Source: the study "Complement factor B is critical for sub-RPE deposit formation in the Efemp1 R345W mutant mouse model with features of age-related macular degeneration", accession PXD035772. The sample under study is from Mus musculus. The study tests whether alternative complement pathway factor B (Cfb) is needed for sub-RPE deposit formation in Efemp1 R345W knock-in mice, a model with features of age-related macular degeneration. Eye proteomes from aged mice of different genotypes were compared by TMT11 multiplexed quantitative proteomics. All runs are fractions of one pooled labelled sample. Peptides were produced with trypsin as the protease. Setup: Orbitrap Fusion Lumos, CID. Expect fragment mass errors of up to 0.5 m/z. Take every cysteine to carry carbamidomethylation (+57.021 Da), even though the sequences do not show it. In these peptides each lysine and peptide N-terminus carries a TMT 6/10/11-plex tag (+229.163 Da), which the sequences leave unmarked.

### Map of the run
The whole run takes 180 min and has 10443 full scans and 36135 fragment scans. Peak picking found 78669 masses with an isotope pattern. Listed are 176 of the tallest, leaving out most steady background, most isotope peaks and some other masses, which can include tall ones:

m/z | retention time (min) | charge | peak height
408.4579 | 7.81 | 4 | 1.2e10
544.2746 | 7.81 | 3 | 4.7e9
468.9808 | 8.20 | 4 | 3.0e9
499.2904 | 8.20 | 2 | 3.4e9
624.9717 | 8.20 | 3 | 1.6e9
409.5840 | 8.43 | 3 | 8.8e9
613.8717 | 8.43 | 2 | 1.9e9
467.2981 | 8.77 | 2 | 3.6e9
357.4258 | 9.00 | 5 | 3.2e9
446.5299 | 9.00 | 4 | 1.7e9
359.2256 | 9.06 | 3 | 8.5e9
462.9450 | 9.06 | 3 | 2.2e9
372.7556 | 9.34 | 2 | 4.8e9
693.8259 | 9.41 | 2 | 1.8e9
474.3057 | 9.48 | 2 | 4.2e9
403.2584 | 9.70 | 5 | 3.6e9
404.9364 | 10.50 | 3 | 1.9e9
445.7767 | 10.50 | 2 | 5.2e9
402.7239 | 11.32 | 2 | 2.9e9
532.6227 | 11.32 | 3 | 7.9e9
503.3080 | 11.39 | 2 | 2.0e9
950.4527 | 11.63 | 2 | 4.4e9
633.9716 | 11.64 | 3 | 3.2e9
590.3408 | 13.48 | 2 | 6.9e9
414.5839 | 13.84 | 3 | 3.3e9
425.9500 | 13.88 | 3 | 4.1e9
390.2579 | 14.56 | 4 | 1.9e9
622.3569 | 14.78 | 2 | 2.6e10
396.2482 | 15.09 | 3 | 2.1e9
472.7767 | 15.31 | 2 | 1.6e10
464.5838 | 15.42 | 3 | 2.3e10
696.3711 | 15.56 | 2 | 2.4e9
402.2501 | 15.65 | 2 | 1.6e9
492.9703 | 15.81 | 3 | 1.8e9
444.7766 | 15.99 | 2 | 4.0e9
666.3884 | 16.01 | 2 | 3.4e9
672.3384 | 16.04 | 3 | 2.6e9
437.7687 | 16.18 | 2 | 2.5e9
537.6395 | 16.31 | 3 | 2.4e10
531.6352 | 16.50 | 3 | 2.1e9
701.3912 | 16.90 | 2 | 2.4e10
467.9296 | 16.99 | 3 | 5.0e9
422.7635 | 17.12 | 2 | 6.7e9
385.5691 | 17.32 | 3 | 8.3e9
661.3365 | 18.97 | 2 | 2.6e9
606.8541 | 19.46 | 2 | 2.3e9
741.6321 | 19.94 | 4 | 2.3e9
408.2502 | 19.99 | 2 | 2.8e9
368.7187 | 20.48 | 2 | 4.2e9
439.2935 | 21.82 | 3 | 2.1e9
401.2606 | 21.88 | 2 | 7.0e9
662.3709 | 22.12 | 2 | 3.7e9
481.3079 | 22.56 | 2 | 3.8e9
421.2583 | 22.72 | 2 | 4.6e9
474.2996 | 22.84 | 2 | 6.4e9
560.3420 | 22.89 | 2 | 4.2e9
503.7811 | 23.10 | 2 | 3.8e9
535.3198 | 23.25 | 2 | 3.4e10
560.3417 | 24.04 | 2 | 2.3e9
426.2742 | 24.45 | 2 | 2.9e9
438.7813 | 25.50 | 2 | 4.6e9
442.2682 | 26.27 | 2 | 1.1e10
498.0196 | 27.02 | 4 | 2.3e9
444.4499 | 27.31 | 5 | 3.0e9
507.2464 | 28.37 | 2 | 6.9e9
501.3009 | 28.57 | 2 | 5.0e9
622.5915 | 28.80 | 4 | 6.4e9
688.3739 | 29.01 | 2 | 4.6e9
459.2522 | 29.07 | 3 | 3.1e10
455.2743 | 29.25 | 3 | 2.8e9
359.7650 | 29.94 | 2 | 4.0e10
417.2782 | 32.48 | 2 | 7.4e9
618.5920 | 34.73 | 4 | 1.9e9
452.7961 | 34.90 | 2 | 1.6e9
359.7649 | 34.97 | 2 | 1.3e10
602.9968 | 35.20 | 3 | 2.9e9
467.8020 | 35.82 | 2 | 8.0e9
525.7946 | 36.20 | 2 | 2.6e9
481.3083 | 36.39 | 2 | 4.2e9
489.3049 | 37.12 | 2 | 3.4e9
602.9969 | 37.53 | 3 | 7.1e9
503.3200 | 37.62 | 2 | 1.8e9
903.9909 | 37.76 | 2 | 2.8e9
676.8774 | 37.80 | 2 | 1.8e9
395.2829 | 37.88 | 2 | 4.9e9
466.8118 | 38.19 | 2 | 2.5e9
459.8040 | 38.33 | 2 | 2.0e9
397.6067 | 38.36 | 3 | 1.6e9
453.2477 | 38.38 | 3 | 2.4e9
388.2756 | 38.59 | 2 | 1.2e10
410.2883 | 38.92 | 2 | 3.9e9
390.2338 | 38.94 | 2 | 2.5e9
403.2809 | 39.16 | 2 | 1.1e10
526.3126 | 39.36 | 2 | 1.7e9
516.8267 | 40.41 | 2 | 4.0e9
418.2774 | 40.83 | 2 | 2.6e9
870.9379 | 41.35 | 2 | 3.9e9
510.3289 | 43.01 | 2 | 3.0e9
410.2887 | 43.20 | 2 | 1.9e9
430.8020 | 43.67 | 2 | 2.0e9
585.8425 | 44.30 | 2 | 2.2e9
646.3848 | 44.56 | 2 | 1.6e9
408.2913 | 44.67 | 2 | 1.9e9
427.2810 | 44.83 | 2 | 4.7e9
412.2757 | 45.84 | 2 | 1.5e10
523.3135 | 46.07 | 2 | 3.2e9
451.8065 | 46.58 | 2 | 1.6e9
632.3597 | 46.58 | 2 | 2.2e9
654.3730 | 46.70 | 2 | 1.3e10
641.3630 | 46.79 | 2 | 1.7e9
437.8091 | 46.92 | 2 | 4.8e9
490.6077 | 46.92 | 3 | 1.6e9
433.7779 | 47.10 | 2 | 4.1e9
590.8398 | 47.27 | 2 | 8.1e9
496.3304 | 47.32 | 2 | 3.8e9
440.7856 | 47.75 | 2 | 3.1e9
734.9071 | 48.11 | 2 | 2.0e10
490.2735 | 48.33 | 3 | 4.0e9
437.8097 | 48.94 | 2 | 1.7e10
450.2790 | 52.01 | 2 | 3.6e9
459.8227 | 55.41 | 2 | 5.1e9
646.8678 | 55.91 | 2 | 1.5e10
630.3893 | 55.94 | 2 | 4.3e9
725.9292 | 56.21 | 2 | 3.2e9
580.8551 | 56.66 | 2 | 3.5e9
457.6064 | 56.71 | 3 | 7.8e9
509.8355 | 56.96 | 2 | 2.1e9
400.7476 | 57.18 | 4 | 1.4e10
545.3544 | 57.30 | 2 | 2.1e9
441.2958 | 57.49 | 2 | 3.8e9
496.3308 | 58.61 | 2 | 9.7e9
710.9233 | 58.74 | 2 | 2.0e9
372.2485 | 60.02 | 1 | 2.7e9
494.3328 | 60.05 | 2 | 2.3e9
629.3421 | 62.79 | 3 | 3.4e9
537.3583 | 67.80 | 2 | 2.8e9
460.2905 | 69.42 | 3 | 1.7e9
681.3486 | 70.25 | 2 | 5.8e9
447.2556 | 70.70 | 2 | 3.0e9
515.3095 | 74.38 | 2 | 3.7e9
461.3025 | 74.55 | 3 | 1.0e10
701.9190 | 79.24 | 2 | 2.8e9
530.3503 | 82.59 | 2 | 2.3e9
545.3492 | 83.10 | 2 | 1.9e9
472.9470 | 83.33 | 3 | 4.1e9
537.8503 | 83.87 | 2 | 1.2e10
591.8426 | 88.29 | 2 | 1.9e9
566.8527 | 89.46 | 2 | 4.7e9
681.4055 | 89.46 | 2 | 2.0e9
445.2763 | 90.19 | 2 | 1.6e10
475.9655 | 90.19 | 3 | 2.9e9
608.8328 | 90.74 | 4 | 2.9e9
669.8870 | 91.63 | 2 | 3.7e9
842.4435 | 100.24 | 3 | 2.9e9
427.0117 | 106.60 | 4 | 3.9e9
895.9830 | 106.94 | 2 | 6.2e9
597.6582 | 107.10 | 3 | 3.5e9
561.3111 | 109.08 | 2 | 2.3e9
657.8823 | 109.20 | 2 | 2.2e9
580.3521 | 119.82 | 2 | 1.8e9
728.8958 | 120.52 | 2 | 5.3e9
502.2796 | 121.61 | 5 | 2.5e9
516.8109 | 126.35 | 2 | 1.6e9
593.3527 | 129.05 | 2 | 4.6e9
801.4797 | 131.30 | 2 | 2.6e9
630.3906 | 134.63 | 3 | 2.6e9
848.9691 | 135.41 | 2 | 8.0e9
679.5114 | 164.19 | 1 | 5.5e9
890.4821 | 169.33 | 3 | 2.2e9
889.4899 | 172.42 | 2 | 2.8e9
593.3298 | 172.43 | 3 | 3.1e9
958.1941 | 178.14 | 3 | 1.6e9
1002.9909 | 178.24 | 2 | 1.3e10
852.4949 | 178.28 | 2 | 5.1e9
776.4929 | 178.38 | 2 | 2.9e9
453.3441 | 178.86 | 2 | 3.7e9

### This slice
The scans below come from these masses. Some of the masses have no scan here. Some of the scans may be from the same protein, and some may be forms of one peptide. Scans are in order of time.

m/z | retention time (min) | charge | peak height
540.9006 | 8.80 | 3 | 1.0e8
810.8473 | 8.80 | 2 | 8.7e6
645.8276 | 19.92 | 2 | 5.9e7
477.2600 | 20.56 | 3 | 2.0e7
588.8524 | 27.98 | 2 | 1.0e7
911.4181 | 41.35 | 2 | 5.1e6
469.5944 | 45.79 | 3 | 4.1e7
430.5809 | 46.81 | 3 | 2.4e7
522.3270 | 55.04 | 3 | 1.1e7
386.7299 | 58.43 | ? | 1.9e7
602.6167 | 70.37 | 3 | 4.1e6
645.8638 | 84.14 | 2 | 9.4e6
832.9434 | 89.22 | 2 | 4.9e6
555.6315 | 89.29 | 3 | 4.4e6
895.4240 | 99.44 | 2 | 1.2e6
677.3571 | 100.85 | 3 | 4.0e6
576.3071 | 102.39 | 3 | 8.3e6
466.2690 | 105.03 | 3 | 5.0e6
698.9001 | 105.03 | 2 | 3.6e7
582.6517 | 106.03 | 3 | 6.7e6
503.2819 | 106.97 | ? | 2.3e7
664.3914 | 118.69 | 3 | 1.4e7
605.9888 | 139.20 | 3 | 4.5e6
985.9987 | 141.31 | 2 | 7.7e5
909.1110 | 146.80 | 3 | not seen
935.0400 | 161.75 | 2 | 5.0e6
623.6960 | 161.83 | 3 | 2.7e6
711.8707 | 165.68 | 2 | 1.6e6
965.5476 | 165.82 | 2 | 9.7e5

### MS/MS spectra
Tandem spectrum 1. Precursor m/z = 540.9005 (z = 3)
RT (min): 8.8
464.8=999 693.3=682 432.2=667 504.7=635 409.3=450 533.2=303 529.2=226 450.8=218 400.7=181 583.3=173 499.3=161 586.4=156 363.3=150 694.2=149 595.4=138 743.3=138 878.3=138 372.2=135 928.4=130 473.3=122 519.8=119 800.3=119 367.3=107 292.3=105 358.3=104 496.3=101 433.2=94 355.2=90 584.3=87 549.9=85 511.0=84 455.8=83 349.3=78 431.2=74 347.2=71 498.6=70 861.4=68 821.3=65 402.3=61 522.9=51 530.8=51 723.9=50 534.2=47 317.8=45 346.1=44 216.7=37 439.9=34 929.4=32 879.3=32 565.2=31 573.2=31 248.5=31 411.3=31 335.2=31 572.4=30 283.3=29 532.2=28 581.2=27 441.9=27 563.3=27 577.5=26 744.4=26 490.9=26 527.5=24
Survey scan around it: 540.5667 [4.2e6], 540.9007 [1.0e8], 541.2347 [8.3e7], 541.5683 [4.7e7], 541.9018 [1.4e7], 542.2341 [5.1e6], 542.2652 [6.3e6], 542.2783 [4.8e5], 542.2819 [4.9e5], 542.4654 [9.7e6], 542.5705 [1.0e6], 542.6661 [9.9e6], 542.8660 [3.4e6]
Proposed sequence: HESCGQCTPCR
Confidence: 99%
Close rivals: n/a
Source protein: NADH dehydrogenase [ubiquinone] flavoprotein 1, mitochondrial (Ndufv1, Q91YT0)
Peaks accounted for: b6^2+ 464.8; y5 693.3; y3 432.2; y4 533.2; b5^2+ 400.7; b3 583.3; b8-H2O^2+ 586.4; y5 isotope 694.2; b8^2+ 595.4; b4 743.3; y7 878.3; b4^2+ 372.2; b6 928.4; y8^2+ 519.8; b5 800.3; b1 367.3; b3^2+ 292.3; b2 496.3; y3 isotope 433.2; b3 isotope 584.3; b6-H2O^2+ 455.8; y5^2+ 347.2; y6 821.3; b10^2+ 723.9; y4 isotope 534.2; y3^2+ 216.7; y7^2+ 439.9; b6 isotope 929.4; y7 isotope 879.3; y6^2+ 411.3; y2 335.2; y9^2+ 563.3; b4 isotope 744.4

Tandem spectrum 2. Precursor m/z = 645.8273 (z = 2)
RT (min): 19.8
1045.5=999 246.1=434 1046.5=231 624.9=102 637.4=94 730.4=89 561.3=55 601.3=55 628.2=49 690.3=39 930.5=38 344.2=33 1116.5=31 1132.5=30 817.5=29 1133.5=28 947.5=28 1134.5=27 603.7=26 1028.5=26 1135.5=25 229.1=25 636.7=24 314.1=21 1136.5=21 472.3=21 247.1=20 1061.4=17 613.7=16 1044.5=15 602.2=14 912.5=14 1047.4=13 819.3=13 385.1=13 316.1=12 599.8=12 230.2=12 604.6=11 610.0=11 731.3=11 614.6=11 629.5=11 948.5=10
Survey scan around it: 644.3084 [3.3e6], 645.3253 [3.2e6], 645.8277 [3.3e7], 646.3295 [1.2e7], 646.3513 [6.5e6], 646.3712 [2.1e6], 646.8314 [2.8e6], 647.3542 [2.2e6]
Proposed sequence: NQEESIDAR
Confidence: 99%
Close rivals: n/a
Source protein: Protein flightless-1 homolog (Flii, Q9JJ28)
Peaks accounted for: b7 1045.5; y2 246.1; b7 isotope 1046.5; b4 730.4; y5 561.3; b3 601.3; y6 690.3; b6 930.5; b8 1116.5; b5 817.5; y8 947.5; b7-NH3 1028.5; y2-NH3 229.1; b2 472.3; b3 isotope 602.2; b6-H2O 912.5; b4 isotope 731.3; y8 isotope 948.5

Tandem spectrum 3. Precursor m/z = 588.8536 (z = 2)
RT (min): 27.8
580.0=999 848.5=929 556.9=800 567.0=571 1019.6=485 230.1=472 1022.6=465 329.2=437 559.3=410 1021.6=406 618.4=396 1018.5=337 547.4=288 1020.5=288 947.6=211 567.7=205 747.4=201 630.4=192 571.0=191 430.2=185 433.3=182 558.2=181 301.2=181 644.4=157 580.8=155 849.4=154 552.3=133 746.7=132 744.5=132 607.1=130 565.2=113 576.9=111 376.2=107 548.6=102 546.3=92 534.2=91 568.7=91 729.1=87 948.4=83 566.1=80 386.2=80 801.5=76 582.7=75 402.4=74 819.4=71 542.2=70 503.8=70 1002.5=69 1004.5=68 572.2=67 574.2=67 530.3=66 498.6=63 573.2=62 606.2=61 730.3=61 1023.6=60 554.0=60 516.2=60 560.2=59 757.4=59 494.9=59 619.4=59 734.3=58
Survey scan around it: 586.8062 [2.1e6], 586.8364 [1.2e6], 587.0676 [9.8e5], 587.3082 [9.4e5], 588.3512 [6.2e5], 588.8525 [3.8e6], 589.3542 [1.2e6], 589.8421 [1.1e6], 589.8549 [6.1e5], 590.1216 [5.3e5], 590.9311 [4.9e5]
Proposed sequence: VTEANGK
Confidence: 99%
Close rivals: n/a
Source protein: Bromodomain PHD finger transcription factor (Bptf, A2A654)
Peaks accounted for: parent-H2O^2+ 580.0; y6 848.5; b1 329.2; b3 559.3; y4 618.4; y3 547.4; y5 747.4; b4 630.4; b2 430.2; y2 433.3; a1 301.2; y6 isotope 849.4; b5 744.5; y1 376.2; y3 isotope 548.6; b6 801.5; a2 402.4; y3-NH3 530.3; b3 isotope 560.2; y4 isotope 619.4

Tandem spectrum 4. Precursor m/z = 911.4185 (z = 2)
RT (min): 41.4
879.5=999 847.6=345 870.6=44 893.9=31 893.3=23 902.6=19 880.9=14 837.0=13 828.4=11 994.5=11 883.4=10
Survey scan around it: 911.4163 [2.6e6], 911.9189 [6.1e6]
Proposed sequence: M[Oxidation]QSSVSESSFQM[Oxidation]GR
Confidence: 60%
Close rivals: another sequence or form, 40%
Source protein: Synaptopodin-2 (Synpo2, Q91YE8), if the peptide is right
Peaks accounted for: b6-H2O 847.6

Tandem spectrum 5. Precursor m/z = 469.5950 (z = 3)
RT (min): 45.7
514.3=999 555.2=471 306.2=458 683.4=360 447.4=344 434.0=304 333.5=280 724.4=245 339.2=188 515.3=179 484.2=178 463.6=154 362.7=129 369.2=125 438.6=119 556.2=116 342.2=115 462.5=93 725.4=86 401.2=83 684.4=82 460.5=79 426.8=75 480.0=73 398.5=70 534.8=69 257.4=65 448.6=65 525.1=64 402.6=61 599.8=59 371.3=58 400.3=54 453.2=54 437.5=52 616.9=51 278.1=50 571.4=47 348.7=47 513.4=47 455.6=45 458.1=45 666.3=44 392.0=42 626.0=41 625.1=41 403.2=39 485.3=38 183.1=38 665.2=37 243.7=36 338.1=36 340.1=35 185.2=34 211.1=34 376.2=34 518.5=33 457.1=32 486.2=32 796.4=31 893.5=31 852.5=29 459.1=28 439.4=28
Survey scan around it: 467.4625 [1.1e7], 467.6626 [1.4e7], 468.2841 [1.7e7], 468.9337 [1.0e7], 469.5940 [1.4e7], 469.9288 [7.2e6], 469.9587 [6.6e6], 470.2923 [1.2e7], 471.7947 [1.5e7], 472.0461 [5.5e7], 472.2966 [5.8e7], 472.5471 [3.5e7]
Proposed sequence: NGLPIQADGHR
Confidence: 99%
Close rivals: n/a
Source protein: Papilin (Papln, Q9EPX2)
Peaks accounted for: b3 514.3; y5 555.2; b4^2+ 306.2; y6 683.4; y8^2+ 447.4; b5 724.4; b3 isotope 515.3; y4 484.2; parent-H2O^3+ 463.6; b5^2+ 362.7; y3 369.2; y5 isotope 556.2; y6^2+ 342.2; b7^2+ 462.5; b5 isotope 725.4; b2 401.2; y6 isotope 684.4; b6^2+ 426.8; b10^2+ 616.9; y5^2+ 278.1; y4 isotope 485.3; y7 796.4; y8 893.5; b6 852.5

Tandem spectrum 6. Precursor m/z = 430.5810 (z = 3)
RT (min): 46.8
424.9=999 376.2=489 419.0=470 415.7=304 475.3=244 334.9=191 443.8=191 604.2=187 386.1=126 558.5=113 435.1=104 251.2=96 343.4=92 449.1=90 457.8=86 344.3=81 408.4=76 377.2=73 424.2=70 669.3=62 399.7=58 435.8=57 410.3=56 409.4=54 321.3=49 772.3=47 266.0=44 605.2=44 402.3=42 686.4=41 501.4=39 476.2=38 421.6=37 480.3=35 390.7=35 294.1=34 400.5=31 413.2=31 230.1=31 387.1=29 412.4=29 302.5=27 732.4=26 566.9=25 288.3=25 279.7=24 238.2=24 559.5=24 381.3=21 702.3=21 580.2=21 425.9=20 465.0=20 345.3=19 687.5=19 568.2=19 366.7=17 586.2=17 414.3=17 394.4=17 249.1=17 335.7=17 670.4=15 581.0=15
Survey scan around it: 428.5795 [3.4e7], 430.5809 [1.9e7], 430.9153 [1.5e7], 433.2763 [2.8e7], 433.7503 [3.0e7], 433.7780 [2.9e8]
Proposed sequence: MNQDPVK
Confidence: 95%
Close rivals: n/a
Source protein: Synaptogyrin 1 (Syngr1, D3YWY9)
Peaks accounted for: parent-H2O^3+ 424.9; y1 376.2; y2 or b2 475.3; b6^2+ 457.8; y1 isotope 377.2

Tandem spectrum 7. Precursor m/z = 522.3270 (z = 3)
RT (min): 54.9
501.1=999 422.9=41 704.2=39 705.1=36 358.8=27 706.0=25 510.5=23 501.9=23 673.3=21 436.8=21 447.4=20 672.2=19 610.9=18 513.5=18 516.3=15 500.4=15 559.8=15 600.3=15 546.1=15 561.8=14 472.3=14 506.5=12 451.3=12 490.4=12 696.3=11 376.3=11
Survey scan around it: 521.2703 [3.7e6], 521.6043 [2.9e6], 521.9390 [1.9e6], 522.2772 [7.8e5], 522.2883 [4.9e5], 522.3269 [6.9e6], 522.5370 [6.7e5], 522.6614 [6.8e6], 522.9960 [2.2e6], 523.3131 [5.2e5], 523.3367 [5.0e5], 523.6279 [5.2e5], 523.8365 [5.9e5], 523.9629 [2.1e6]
Proposed sequence: KEGVM[Oxidation]VAK
Confidence: 95%
Close rivals: n/a
Source protein: Small ribosomal subunit protein eS10 (Rps10, P63325)
Peaks accounted for: b5-H2O^2+ 501.1; b2^2+ 358.8; b5^2+ 510.5; b4^2+ 436.8

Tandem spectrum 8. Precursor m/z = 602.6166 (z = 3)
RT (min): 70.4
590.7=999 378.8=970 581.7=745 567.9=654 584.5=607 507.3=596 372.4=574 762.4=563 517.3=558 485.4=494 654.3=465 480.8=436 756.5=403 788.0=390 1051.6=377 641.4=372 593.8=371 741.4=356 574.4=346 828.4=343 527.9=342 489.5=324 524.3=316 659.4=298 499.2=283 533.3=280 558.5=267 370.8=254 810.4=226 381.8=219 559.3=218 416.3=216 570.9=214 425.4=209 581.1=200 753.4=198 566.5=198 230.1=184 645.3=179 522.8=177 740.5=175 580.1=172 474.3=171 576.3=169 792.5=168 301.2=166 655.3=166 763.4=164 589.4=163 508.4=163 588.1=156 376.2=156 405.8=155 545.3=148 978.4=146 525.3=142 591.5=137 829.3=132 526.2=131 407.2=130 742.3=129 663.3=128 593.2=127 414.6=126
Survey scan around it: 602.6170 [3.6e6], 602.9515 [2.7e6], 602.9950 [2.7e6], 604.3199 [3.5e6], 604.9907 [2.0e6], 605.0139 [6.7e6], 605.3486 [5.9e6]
Proposed sequence: MQSSVSESSFQM[Oxidation]GR
Confidence: 99%
Close rivals: n/a
Source protein: Synaptopodin-2 (Synpo2, Q91YE8)
Peaks accounted for: b9-H2O^2+ 567.9; y4 507.3; b5 762.4; y5 654.3; b7-H2O^2+ 480.8; b12^2+ 788.0; b10-H2O^2+ 641.4; y6 741.4; y7 828.4; b8-H2O^2+ 524.3; y12^2+ 659.4; b8^2+ 533.3; y7-H2O 810.4; b3-NH3 559.3; b4-H2O 645.3; y9^2+ 522.8; b3 576.3; y5 isotope 655.3; b5 isotope 763.4; y4 isotope 508.4; b7 978.4; y7 isotope 829.3; y6 isotope 742.3; b4 663.3; y7^2+ 414.6

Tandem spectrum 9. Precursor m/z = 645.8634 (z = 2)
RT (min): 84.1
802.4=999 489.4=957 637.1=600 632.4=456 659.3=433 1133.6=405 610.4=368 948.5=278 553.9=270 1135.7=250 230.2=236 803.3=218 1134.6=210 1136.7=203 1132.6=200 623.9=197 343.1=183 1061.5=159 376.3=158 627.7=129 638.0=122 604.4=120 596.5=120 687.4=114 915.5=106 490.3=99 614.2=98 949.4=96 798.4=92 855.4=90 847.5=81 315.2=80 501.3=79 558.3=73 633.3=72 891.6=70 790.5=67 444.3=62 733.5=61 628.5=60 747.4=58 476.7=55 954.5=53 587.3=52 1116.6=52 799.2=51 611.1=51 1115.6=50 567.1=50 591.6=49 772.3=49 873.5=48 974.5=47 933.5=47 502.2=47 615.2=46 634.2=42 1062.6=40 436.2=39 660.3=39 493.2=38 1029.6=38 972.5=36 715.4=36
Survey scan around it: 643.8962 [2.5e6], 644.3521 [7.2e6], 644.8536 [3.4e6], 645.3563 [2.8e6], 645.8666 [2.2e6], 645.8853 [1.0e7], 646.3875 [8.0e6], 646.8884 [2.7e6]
Proposed sequence: SNLDITVGSR
Confidence: 98%
Close rivals: n/a
Source protein: Phosphatidylinositol 4-kinase alpha (Pi4ka, E9Q3L2)
Peaks accounted for: parent-H2O^2+ 637.1; y6 632.4; b4 659.3; b6-H2O 855.4; y5-H2O 501.3; y6 isotope 633.3; y7 747.4; b7-H2O 954.5; b9 1116.6; b5 772.3; b6 873.5; y9 974.5; b4 isotope 660.3; b8 1029.6; b7 972.5

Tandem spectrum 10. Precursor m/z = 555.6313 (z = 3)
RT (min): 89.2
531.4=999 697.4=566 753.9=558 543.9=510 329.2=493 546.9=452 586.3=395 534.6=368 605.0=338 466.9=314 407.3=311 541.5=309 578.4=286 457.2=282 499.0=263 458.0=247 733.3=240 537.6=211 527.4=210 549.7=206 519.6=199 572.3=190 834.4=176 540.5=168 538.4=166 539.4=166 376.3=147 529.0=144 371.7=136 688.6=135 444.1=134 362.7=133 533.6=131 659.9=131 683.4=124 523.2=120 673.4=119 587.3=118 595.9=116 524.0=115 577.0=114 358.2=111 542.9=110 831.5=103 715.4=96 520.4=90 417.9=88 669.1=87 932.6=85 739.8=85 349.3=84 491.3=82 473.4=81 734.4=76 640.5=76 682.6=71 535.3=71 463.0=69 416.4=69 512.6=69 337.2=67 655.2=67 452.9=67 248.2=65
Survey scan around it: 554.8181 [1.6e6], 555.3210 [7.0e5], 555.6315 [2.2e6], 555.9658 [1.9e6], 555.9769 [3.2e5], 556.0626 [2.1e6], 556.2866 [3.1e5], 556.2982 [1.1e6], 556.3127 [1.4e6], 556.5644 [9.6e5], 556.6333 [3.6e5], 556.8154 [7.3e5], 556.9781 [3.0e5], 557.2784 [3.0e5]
Proposed sequence: SGVVTSATFEQPGR
Confidence: 99%
Close rivals: n/a
Source protein: CDP-diacylglycerol--glycerol-3-phosphate 3-phosphatidyltransferase, mitochondrial (Pgs1, Q8BHF7)
Peaks accounted for: b9-H2O^2+ 531.4; y3 329.2; y5 586.3; b10^2+ 605.0; b8^2+ 466.9; b7-H2O^2+ 407.3; y4 457.2; y6 733.3; parent-H2O^3+ 549.7; b4 572.3; y7 834.4; b9^2+ 540.5; b11-H2O^2+ 659.9; b5 673.4; y5 isotope 587.3; b10-H2O^2+ 595.9; b7 831.5; y7^2+ 417.9; b11^2+ 669.1; b8 932.6; b3 473.4; y6 isotope 734.4; b7^2+ 416.4; b5^2+ 337.2

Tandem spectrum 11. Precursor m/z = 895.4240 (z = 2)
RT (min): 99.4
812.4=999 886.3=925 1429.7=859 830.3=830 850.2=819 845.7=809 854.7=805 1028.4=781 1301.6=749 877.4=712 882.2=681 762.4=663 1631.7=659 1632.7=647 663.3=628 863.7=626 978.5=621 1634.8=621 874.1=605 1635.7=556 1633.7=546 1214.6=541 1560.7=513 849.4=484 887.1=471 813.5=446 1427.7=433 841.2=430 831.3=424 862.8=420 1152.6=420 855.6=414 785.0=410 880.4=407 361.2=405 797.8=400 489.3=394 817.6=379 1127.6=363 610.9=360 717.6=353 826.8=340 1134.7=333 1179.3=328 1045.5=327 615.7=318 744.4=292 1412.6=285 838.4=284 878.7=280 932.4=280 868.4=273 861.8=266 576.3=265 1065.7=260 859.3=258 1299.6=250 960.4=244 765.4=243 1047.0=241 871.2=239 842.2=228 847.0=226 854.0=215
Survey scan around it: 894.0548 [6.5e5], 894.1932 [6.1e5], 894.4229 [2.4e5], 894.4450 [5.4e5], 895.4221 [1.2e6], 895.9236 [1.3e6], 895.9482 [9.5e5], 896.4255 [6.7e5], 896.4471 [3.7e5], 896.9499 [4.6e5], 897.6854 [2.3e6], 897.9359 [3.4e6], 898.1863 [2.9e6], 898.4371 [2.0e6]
Compared with scan 8, the neutral mass is about 15.99 Da lighter. Recurring here: that scan's b3, b4, b5 and b7. Moved by the same mass: that scan's y7 to 812.4.
Proposed sequence: MQSSVSESSFQMGR
Confidence: 99%
Close rivals: n/a
Source protein: Synaptopodin-2 (Synpo2, Q91YE8)
Peaks accounted for: y7 812.4; parent-H2O^2+ 886.3; y13 1429.7; y9 1028.4; y12 1301.6; b5 762.4; b4 663.3; b7 978.5; y11 1214.6; b6 849.4; y7 isotope 813.5; b11 1427.7; b9 1152.6; b1 361.2; b2 489.3; y10 1127.6; b5-H2O 744.4; y13-NH3 1412.6; b3 576.3; b8 1065.7; b10 1299.6; b7-H2O 960.4

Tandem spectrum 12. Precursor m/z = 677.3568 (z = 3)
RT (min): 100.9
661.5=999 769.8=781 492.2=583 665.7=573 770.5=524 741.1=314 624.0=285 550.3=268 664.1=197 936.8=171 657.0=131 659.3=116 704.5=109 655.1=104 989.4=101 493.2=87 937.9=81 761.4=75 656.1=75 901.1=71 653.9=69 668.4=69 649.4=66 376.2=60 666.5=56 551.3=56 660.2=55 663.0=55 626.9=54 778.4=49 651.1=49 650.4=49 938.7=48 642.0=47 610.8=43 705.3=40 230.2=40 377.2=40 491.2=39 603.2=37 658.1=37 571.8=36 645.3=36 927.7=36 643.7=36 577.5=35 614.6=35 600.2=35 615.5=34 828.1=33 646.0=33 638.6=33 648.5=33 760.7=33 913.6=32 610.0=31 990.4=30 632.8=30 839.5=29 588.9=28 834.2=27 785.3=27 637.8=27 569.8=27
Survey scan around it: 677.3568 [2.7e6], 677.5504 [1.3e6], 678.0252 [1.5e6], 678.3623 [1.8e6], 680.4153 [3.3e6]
Proposed sequence: FDPDRTQYIDSSK
Confidence: 99%
Close rivals: n/a
Source protein: Sodium channel protein type 7 subunit alpha (Scn7a, B1AYL1)
Peaks accounted for: y11^2+ 769.8; b2 492.2; b10^2+ 741.1; y3 550.3; y9^2+ 664.1; b4 704.5; y9-H2O^2+ 655.1; b2 isotope 493.2; y1 376.2; y3 isotope 551.3; b8^2+ 626.9; y5 778.4; b4 isotope 705.3

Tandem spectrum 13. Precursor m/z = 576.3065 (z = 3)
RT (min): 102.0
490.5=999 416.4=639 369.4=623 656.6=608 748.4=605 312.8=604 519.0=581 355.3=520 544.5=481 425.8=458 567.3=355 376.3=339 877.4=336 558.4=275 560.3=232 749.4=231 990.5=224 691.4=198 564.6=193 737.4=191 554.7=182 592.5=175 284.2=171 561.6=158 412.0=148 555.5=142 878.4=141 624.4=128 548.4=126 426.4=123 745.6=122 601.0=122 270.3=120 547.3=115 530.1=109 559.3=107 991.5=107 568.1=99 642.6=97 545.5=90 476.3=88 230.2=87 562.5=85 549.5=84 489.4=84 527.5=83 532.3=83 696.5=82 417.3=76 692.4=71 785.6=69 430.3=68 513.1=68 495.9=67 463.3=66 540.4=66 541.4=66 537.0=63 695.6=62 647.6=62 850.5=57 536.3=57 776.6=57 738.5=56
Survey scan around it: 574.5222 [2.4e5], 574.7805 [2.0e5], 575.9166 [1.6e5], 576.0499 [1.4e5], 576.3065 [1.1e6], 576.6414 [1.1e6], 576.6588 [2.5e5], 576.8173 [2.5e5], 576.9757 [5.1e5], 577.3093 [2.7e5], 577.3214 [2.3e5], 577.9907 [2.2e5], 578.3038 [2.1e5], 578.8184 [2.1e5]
Proposed sequence: EAHGILEGFQPSGR
Confidence: 99%
Close rivals: n/a
Source protein: Phosphatidylinositol-glycan-specific phospholipase D (Gpld1, Q8VCU2)
Peaks accounted for: b7^2+ 490.5; y4 416.4; b5^2+ 369.4; b10^2+ 656.6; y7 or b12^2+ 748.4; b4^2+ 312.8; b8^2+ 519.0; y5 544.5; b6^2+ 425.8; b3 567.3; y8 877.4; y9 990.5; y6 691.4; b5 737.4; b9^2+ 592.5; b3^2+ 284.2; y8 isotope 878.4; b4 624.4; y9 isotope 991.5; y5 isotope 545.5; y4 isotope 417.3; y6 isotope 692.4; b2 430.3; y9^2+ 495.9; b6 850.5; b5 isotope 738.5

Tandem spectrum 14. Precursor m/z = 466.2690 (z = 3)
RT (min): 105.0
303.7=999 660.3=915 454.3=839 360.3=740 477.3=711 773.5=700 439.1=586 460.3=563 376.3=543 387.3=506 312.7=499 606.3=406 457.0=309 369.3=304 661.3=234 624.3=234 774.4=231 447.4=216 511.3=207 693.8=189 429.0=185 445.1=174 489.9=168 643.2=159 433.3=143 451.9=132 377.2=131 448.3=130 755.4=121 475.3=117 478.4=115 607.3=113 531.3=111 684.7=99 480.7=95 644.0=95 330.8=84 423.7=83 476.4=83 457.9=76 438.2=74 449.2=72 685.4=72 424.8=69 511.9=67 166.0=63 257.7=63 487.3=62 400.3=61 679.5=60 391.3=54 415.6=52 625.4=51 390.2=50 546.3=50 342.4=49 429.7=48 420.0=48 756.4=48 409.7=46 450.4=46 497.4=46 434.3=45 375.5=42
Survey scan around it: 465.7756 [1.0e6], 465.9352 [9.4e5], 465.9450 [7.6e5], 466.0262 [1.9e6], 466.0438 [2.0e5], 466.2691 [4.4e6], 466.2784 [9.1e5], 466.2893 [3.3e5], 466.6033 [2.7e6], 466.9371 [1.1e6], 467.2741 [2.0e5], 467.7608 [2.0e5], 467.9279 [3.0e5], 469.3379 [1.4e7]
Proposed sequence: AVMEIM[Oxidation]TK
Confidence: 99%
Close rivals: n/a
Source protein: Endophilin-A1 (Sh3gl2, Q62420)
Peaks accounted for: b4 660.3; y2 477.3; b5 773.5; y1 376.3; b5^2+ 387.3; y3^2+ 312.7; y4^2+ 369.3; b4 isotope 661.3; y3 624.3; b5 isotope 774.4; b7^2+ 511.3; b6-H2O^2+ 451.9; y1 isotope 377.2; b5-H2O 755.4; y2 isotope 478.4; b3 531.3; b4^2+ 330.8; b2 400.3; y3 isotope 625.4; b5-H2O isotope 756.4

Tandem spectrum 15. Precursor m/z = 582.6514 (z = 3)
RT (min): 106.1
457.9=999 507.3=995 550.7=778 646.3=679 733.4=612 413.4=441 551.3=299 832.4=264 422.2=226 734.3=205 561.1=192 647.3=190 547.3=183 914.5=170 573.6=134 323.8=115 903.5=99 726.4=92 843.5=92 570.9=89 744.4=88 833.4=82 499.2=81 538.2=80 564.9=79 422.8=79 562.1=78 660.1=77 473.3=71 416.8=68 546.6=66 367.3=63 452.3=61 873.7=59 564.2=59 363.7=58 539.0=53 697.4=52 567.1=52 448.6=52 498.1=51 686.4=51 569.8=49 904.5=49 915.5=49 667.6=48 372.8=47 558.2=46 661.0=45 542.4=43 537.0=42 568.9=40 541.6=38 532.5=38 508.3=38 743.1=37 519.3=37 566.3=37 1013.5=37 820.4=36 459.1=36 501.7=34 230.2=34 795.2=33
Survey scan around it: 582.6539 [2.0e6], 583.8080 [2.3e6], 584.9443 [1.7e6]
Proposed sequence: ANVETVAVSPTICR
Confidence: 90%
Close rivals: n/a
Source protein: NADH dehydrogenase [ubiquinone] flavoprotein 1, mitochondrial (Ndufv1, Q91YT0)
Peaks accounted for: b7^2+ 457.9; b8^2+ 507.3; b9^2+ 550.7; y5 646.3; y6 733.4; y7 832.4; y6 isotope 734.3; y5 isotope 647.3; b7 914.5; y5^2+ 323.8; y8 903.5; b5-H2O 726.4; b6 843.5; b5 744.4; y7 isotope 833.4; y7^2+ 416.8; y8^2+ 452.3; y8 isotope 904.5; b7 isotope 915.5; b8 1013.5

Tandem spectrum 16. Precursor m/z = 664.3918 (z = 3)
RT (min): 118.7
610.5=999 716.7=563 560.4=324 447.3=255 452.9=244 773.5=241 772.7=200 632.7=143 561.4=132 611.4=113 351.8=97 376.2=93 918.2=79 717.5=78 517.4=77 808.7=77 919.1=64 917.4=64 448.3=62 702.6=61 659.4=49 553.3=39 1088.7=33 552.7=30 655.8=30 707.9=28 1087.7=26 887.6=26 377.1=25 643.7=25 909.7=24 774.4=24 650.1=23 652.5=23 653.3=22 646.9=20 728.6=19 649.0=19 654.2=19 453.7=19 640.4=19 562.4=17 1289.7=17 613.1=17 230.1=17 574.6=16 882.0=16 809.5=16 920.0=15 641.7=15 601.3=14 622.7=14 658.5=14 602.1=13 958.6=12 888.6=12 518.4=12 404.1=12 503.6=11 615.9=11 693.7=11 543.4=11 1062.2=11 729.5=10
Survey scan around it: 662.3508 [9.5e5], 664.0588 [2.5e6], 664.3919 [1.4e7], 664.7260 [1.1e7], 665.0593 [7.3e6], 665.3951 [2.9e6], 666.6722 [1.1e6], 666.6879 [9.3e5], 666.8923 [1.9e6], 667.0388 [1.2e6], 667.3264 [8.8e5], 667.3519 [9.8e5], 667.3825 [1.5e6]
Proposed sequence: KDSDEADLVLAK
Confidence: 99%
Close rivals: n/a
Source protein: Chromobox protein homolog 3 (Cbx3, P23198)
Peaks accounted for: b7^2+ 610.5; b9^2+ 716.7; y3 560.4; y2 447.3; b4^2+ 452.9; y5 or b10^2+ 772.7; y3 isotope 561.4; b2^2+ 351.8; y1 376.2; b5^2+ 517.4; b11^2+ 808.7; y2 isotope 448.3; b2 702.6; y4 659.4; b6^2+ 552.7; y8 1087.7; y6 887.6; y1 isotope 377.1; y6 isotope 888.6

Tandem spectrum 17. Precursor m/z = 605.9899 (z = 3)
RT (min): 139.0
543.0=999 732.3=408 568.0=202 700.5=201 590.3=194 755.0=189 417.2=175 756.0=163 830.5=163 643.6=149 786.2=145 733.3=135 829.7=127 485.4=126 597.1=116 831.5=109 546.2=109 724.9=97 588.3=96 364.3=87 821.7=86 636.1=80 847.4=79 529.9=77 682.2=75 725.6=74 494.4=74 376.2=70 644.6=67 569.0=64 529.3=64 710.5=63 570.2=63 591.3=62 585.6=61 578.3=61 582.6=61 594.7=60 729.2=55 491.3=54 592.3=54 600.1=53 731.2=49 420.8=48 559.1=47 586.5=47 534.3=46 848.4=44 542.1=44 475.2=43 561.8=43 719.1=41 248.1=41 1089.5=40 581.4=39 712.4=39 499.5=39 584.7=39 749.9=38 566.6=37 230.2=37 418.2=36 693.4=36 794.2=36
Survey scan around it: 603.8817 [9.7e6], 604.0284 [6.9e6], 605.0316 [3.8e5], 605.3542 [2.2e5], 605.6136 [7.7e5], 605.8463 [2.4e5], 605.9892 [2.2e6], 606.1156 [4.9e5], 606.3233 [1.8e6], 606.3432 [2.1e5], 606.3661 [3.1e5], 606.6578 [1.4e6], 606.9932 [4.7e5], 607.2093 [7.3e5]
Proposed sequence: LRVELEDWEGNAR
Confidence: 99%
Close rivals: n/a
Source protein: Angiopoietin-related protein 7 (Angptl7, Q8R1Q3)
Peaks accounted for: b7^2+ 543.0; y6 732.3; b9^2+ 700.5; y4 417.2; b11^2+ 786.2; y6 isotope 733.3; b6^2+ 485.4; y5 546.2; b4^2+ 364.3; b12^2+ 821.7; b8^2+ 636.1; y7 847.4; b4-NH3 710.5; y7 isotope 848.4; y9 1089.5; b3-NH3 581.4; b2 499.5; y4 isotope 418.2

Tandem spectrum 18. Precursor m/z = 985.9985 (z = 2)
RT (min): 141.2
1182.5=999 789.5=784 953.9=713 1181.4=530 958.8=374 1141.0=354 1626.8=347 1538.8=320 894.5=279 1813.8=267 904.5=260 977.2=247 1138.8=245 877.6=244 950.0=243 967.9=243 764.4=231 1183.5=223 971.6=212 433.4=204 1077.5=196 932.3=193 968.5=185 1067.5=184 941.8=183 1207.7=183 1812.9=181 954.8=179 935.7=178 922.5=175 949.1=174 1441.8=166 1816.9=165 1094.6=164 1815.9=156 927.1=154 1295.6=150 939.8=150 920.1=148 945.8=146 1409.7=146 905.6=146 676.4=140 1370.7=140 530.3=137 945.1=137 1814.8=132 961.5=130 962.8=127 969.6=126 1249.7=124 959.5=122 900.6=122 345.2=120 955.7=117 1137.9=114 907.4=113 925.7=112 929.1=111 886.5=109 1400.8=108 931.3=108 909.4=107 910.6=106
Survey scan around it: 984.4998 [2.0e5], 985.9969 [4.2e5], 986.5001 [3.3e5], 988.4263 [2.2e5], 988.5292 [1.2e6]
Proposed sequence: unknown

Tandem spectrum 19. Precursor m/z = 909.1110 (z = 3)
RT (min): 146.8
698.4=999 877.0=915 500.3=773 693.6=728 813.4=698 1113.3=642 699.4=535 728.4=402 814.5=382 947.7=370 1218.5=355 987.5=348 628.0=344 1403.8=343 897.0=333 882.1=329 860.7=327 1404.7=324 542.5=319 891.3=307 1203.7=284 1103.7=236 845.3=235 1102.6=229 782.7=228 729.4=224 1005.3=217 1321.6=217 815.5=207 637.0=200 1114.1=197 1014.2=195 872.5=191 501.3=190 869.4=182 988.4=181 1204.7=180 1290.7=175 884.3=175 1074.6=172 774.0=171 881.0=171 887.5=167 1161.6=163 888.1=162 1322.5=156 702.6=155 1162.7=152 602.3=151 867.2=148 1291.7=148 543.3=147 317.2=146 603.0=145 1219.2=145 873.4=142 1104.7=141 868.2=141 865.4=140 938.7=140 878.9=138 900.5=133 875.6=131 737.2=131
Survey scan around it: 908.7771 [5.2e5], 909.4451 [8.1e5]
Proposed sequence: SPGASVSSSLTSLCSSSSDPTPLDR via the M+1 peak
Confidence: 99%
Close rivals: n/a
Source protein: Isoform 2 of NHS-like protein 3 (Nhsl3, A2A7S8-2) (or a close relative)
Peaks accounted for: y6 698.4; y4 500.3; b13-H2O^2+ 693.6; y7 813.4; b21^2+ 1113.3; y6 isotope 699.4; b6 728.4; y7 isotope 814.5; b18-H2O^2+ 947.7; b23^2+ 1218.5; y9 987.5; b13 1403.8; b16-H2O^2+ 860.7; b13 isotope 1404.7; b11 1203.7; b10 1102.6; b14^2+ 782.7; b6 isotope 729.4; y12 1321.6; b12-H2O^2+ 637.0; b19^2+ 1014.2; y4 isotope 501.3; b16^2+ 869.4; y9 isotope 988.4; b12 1290.7; y10 or a10 1074.6; y11 1161.6; y12 isotope 1322.5; b13^2+ 702.6; b12 isotope 1291.7; b1 317.2; y8 900.5

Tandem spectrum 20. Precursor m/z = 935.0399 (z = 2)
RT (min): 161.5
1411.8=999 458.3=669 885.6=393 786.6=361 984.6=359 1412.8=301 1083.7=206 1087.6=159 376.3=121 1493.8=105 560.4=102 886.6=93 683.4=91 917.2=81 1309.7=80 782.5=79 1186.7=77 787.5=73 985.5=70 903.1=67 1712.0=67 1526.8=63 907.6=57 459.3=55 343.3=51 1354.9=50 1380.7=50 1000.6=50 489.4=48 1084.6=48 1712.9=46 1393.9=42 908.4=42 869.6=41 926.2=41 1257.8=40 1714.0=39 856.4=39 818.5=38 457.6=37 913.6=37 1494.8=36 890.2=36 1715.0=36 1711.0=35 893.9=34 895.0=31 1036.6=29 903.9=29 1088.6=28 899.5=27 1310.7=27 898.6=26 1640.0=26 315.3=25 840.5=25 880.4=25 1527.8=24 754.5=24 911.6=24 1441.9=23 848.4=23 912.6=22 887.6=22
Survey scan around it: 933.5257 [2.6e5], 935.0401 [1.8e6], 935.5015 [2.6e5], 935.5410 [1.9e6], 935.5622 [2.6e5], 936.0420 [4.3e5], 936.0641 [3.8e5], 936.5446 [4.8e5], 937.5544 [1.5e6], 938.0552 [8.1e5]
Proposed sequence: LDPGAVSDVPEAIK
Confidence: 99%
Close rivals: n/a
Source protein: Phosphatidylinositol 4-kinase alpha (Pi4ka, E9Q3L2)
Peaks accounted for: y12 1411.8; b2 458.3; y6 885.6; y5 786.6; b8 984.6; y12 isotope 1412.8; b9 1083.7; y8 1087.6; y1 376.3; b13 1493.8; y3 560.4; y6 isotope 886.6; b5 683.4; b11 1309.7; b6 782.5; y9 1186.7; y5 isotope 787.5; b8 isotope 985.5; y13 1526.8; b2 isotope 459.3; b1 343.3; b12 1380.7; y7 1000.6; y2 489.4; b9 isotope 1084.6; y12-H2O 1393.9; b7 869.6; parent-H2O^2+ 926.2; y10 1257.8; b13 isotope 1494.8; y8 isotope 1088.6; b11 isotope 1310.7; a1 315.3; y13 isotope 1527.8; a6 754.5

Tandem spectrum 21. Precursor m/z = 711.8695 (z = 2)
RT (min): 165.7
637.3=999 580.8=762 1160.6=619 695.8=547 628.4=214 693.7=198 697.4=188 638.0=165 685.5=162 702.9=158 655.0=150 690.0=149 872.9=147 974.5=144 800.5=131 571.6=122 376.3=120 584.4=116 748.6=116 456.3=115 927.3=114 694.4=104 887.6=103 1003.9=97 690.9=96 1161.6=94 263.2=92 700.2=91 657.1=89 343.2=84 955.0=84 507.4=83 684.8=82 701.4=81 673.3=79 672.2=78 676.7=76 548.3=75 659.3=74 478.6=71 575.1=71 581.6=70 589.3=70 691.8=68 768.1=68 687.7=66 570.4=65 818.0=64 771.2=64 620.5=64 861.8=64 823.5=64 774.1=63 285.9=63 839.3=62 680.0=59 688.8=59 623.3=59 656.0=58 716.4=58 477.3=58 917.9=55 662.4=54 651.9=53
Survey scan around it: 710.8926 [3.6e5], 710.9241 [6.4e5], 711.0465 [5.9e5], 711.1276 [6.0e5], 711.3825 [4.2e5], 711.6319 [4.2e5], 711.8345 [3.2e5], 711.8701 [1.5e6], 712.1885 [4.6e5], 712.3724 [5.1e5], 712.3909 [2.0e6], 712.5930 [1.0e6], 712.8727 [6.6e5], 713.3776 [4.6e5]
Proposed sequence: IIGATDSSGELM
Confidence: 99%
Close rivals: n/a
Source protein: Chromobox protein homolog 3 (Cbx3, P23198) (or a close relative)
Peaks accounted for: b10 1160.6; b5 685.5; parent-H2O^2+ 702.9; b8 974.5; b6 800.5; b4 584.4; b2 456.3; b7 887.6; b10 isotope 1161.6; y2 263.2; b1 343.2; y8 839.3; y6 623.3

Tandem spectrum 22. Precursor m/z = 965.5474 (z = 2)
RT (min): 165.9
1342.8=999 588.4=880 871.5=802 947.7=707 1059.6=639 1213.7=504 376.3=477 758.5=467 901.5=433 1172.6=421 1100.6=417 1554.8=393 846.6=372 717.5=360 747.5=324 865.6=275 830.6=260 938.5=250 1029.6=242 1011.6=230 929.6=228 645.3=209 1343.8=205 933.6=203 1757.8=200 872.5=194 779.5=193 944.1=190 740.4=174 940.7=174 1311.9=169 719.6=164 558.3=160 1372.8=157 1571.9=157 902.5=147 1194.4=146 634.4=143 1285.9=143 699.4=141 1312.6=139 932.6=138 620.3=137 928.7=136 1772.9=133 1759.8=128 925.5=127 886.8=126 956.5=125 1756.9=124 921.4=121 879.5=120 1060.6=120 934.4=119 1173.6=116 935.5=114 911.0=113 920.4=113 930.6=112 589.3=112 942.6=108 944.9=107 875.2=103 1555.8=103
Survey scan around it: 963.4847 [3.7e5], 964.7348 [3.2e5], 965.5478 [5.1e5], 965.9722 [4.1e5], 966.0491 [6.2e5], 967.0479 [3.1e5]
Proposed sequence: EAQSLISAAIEPDK
Confidence: 99%
Close rivals: n/a
Source protein: Serine and arginine-rich splicing factor 11 (Srsf11, E9Q6E5)
Peaks accounted for: b11 1342.8; y3 588.4; b6 871.5; y8 1059.6; b10 1213.7; y1 376.3; b5 758.5; y6 901.5; y9 1172.6; b9 1100.6; b13 1554.8; y4 717.5; y5 830.6; b8 1029.6; b8-H2O 1011.6; b4 645.3; b11 isotope 1343.8; b6 isotope 872.5; b5-H2O 740.4; b7-H2O 940.7; b3 558.3; y11 1372.8; y13 1571.9; y6 isotope 902.5; y10-H2O^2+ 634.4; y10 1285.9; y4-H2O 699.4; parent-H2O^2+ 956.5; y8 isotope 1060.6; y9 isotope 1173.6; y3 isotope 589.3; b13 isotope 1555.8

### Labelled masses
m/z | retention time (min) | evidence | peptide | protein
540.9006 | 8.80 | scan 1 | HESCGQCTPCR | Ndufv1
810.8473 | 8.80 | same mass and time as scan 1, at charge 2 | HESCGQCTPCR | Ndufv1
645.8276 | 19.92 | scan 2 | NQEESIDAR | Flii
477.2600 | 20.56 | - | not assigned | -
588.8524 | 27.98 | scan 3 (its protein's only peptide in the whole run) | VTEANGK | Bptf (rests on one peptide)
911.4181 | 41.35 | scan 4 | M[Oxidation]QSSVSESSFQM[Oxidation]GR (uncertain) | Synpo2, if the peptide is right
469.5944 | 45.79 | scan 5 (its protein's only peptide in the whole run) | NGLPIQADGHR | Papln (rests on one peptide)
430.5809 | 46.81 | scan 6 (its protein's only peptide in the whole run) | MNQDPVK | Syngr1 (rests on one peptide)
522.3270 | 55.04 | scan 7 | KEGVM[Oxidation]VAK | Rps10
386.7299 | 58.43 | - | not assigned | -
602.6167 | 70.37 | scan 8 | MQSSVSESSFQM[Oxidation]GR | Synpo2
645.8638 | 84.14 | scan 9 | SNLDITVGSR | Pi4ka
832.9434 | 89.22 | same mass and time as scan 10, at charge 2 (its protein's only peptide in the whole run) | SGVVTSATFEQPGR | Pgs1 (rests on one peptide)
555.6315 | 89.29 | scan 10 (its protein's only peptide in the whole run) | SGVVTSATFEQPGR | Pgs1 (rests on one peptide)
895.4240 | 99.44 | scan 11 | MQSSVSESSFQMGR | Synpo2
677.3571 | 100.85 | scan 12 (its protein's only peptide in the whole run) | FDPDRTQYIDSSK | Scn7a (rests on one peptide)
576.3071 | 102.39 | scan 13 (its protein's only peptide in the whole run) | EAHGILEGFQPSGR | Gpld1 (rests on one peptide)
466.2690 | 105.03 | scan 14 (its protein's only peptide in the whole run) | AVMEIM[Oxidation]TK | Sh3gl2 (rests on one peptide)
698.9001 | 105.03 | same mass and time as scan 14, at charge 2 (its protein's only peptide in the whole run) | AVMEIM[Oxidation]TK | Sh3gl2 (rests on one peptide)
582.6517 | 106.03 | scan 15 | ANVETVAVSPTICR | Ndufv1
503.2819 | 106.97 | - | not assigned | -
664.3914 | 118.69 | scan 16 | KDSDEADLVLAK | Cbx3
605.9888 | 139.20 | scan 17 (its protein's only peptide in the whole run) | LRVELEDWEGNAR | Angptl7 (rests on one peptide)
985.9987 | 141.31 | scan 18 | not assigned | -
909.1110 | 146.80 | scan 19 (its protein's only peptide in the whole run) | SPGASVSSSLTSLCSSSSDPTPLDR via the M+1 peak | Nhsl3 (or a close relative) (rests on one peptide)
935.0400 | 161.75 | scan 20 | LDPGAVSDVPEAIK | Pi4ka
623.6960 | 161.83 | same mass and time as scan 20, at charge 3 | LDPGAVSDVPEAIK | Pi4ka
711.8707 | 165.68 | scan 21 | IIGATDSSGELM | Cbx3 (or a close relative)
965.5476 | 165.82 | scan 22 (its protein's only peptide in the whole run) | EAQSLISAAIEPDK | Srsf11 (rests on one peptide)

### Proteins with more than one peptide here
- Scans 1 and 15: 2 peptides of NADH dehydrogenase [ubiquinone] flavoprotein 1, mitochondrial (Ndufv1, Q91YT0). These scans cover residues 243-256 and 376-386 of its 464 residues.
- Scans 9 and 20: 2 peptides of Phosphatidylinositol 4-kinase alpha (Pi4ka, E9Q3L2). These scans cover residues 1439-1448 and 1581-1594 of its 2105 residues.
- Scans 16 and 21: 2 peptides of Chromobox protein homolog 3 (Cbx3, P23198). These scans cover residues 126-137 and 143-154 of its 183 residues. 1 of the peptides could also come from a close relative.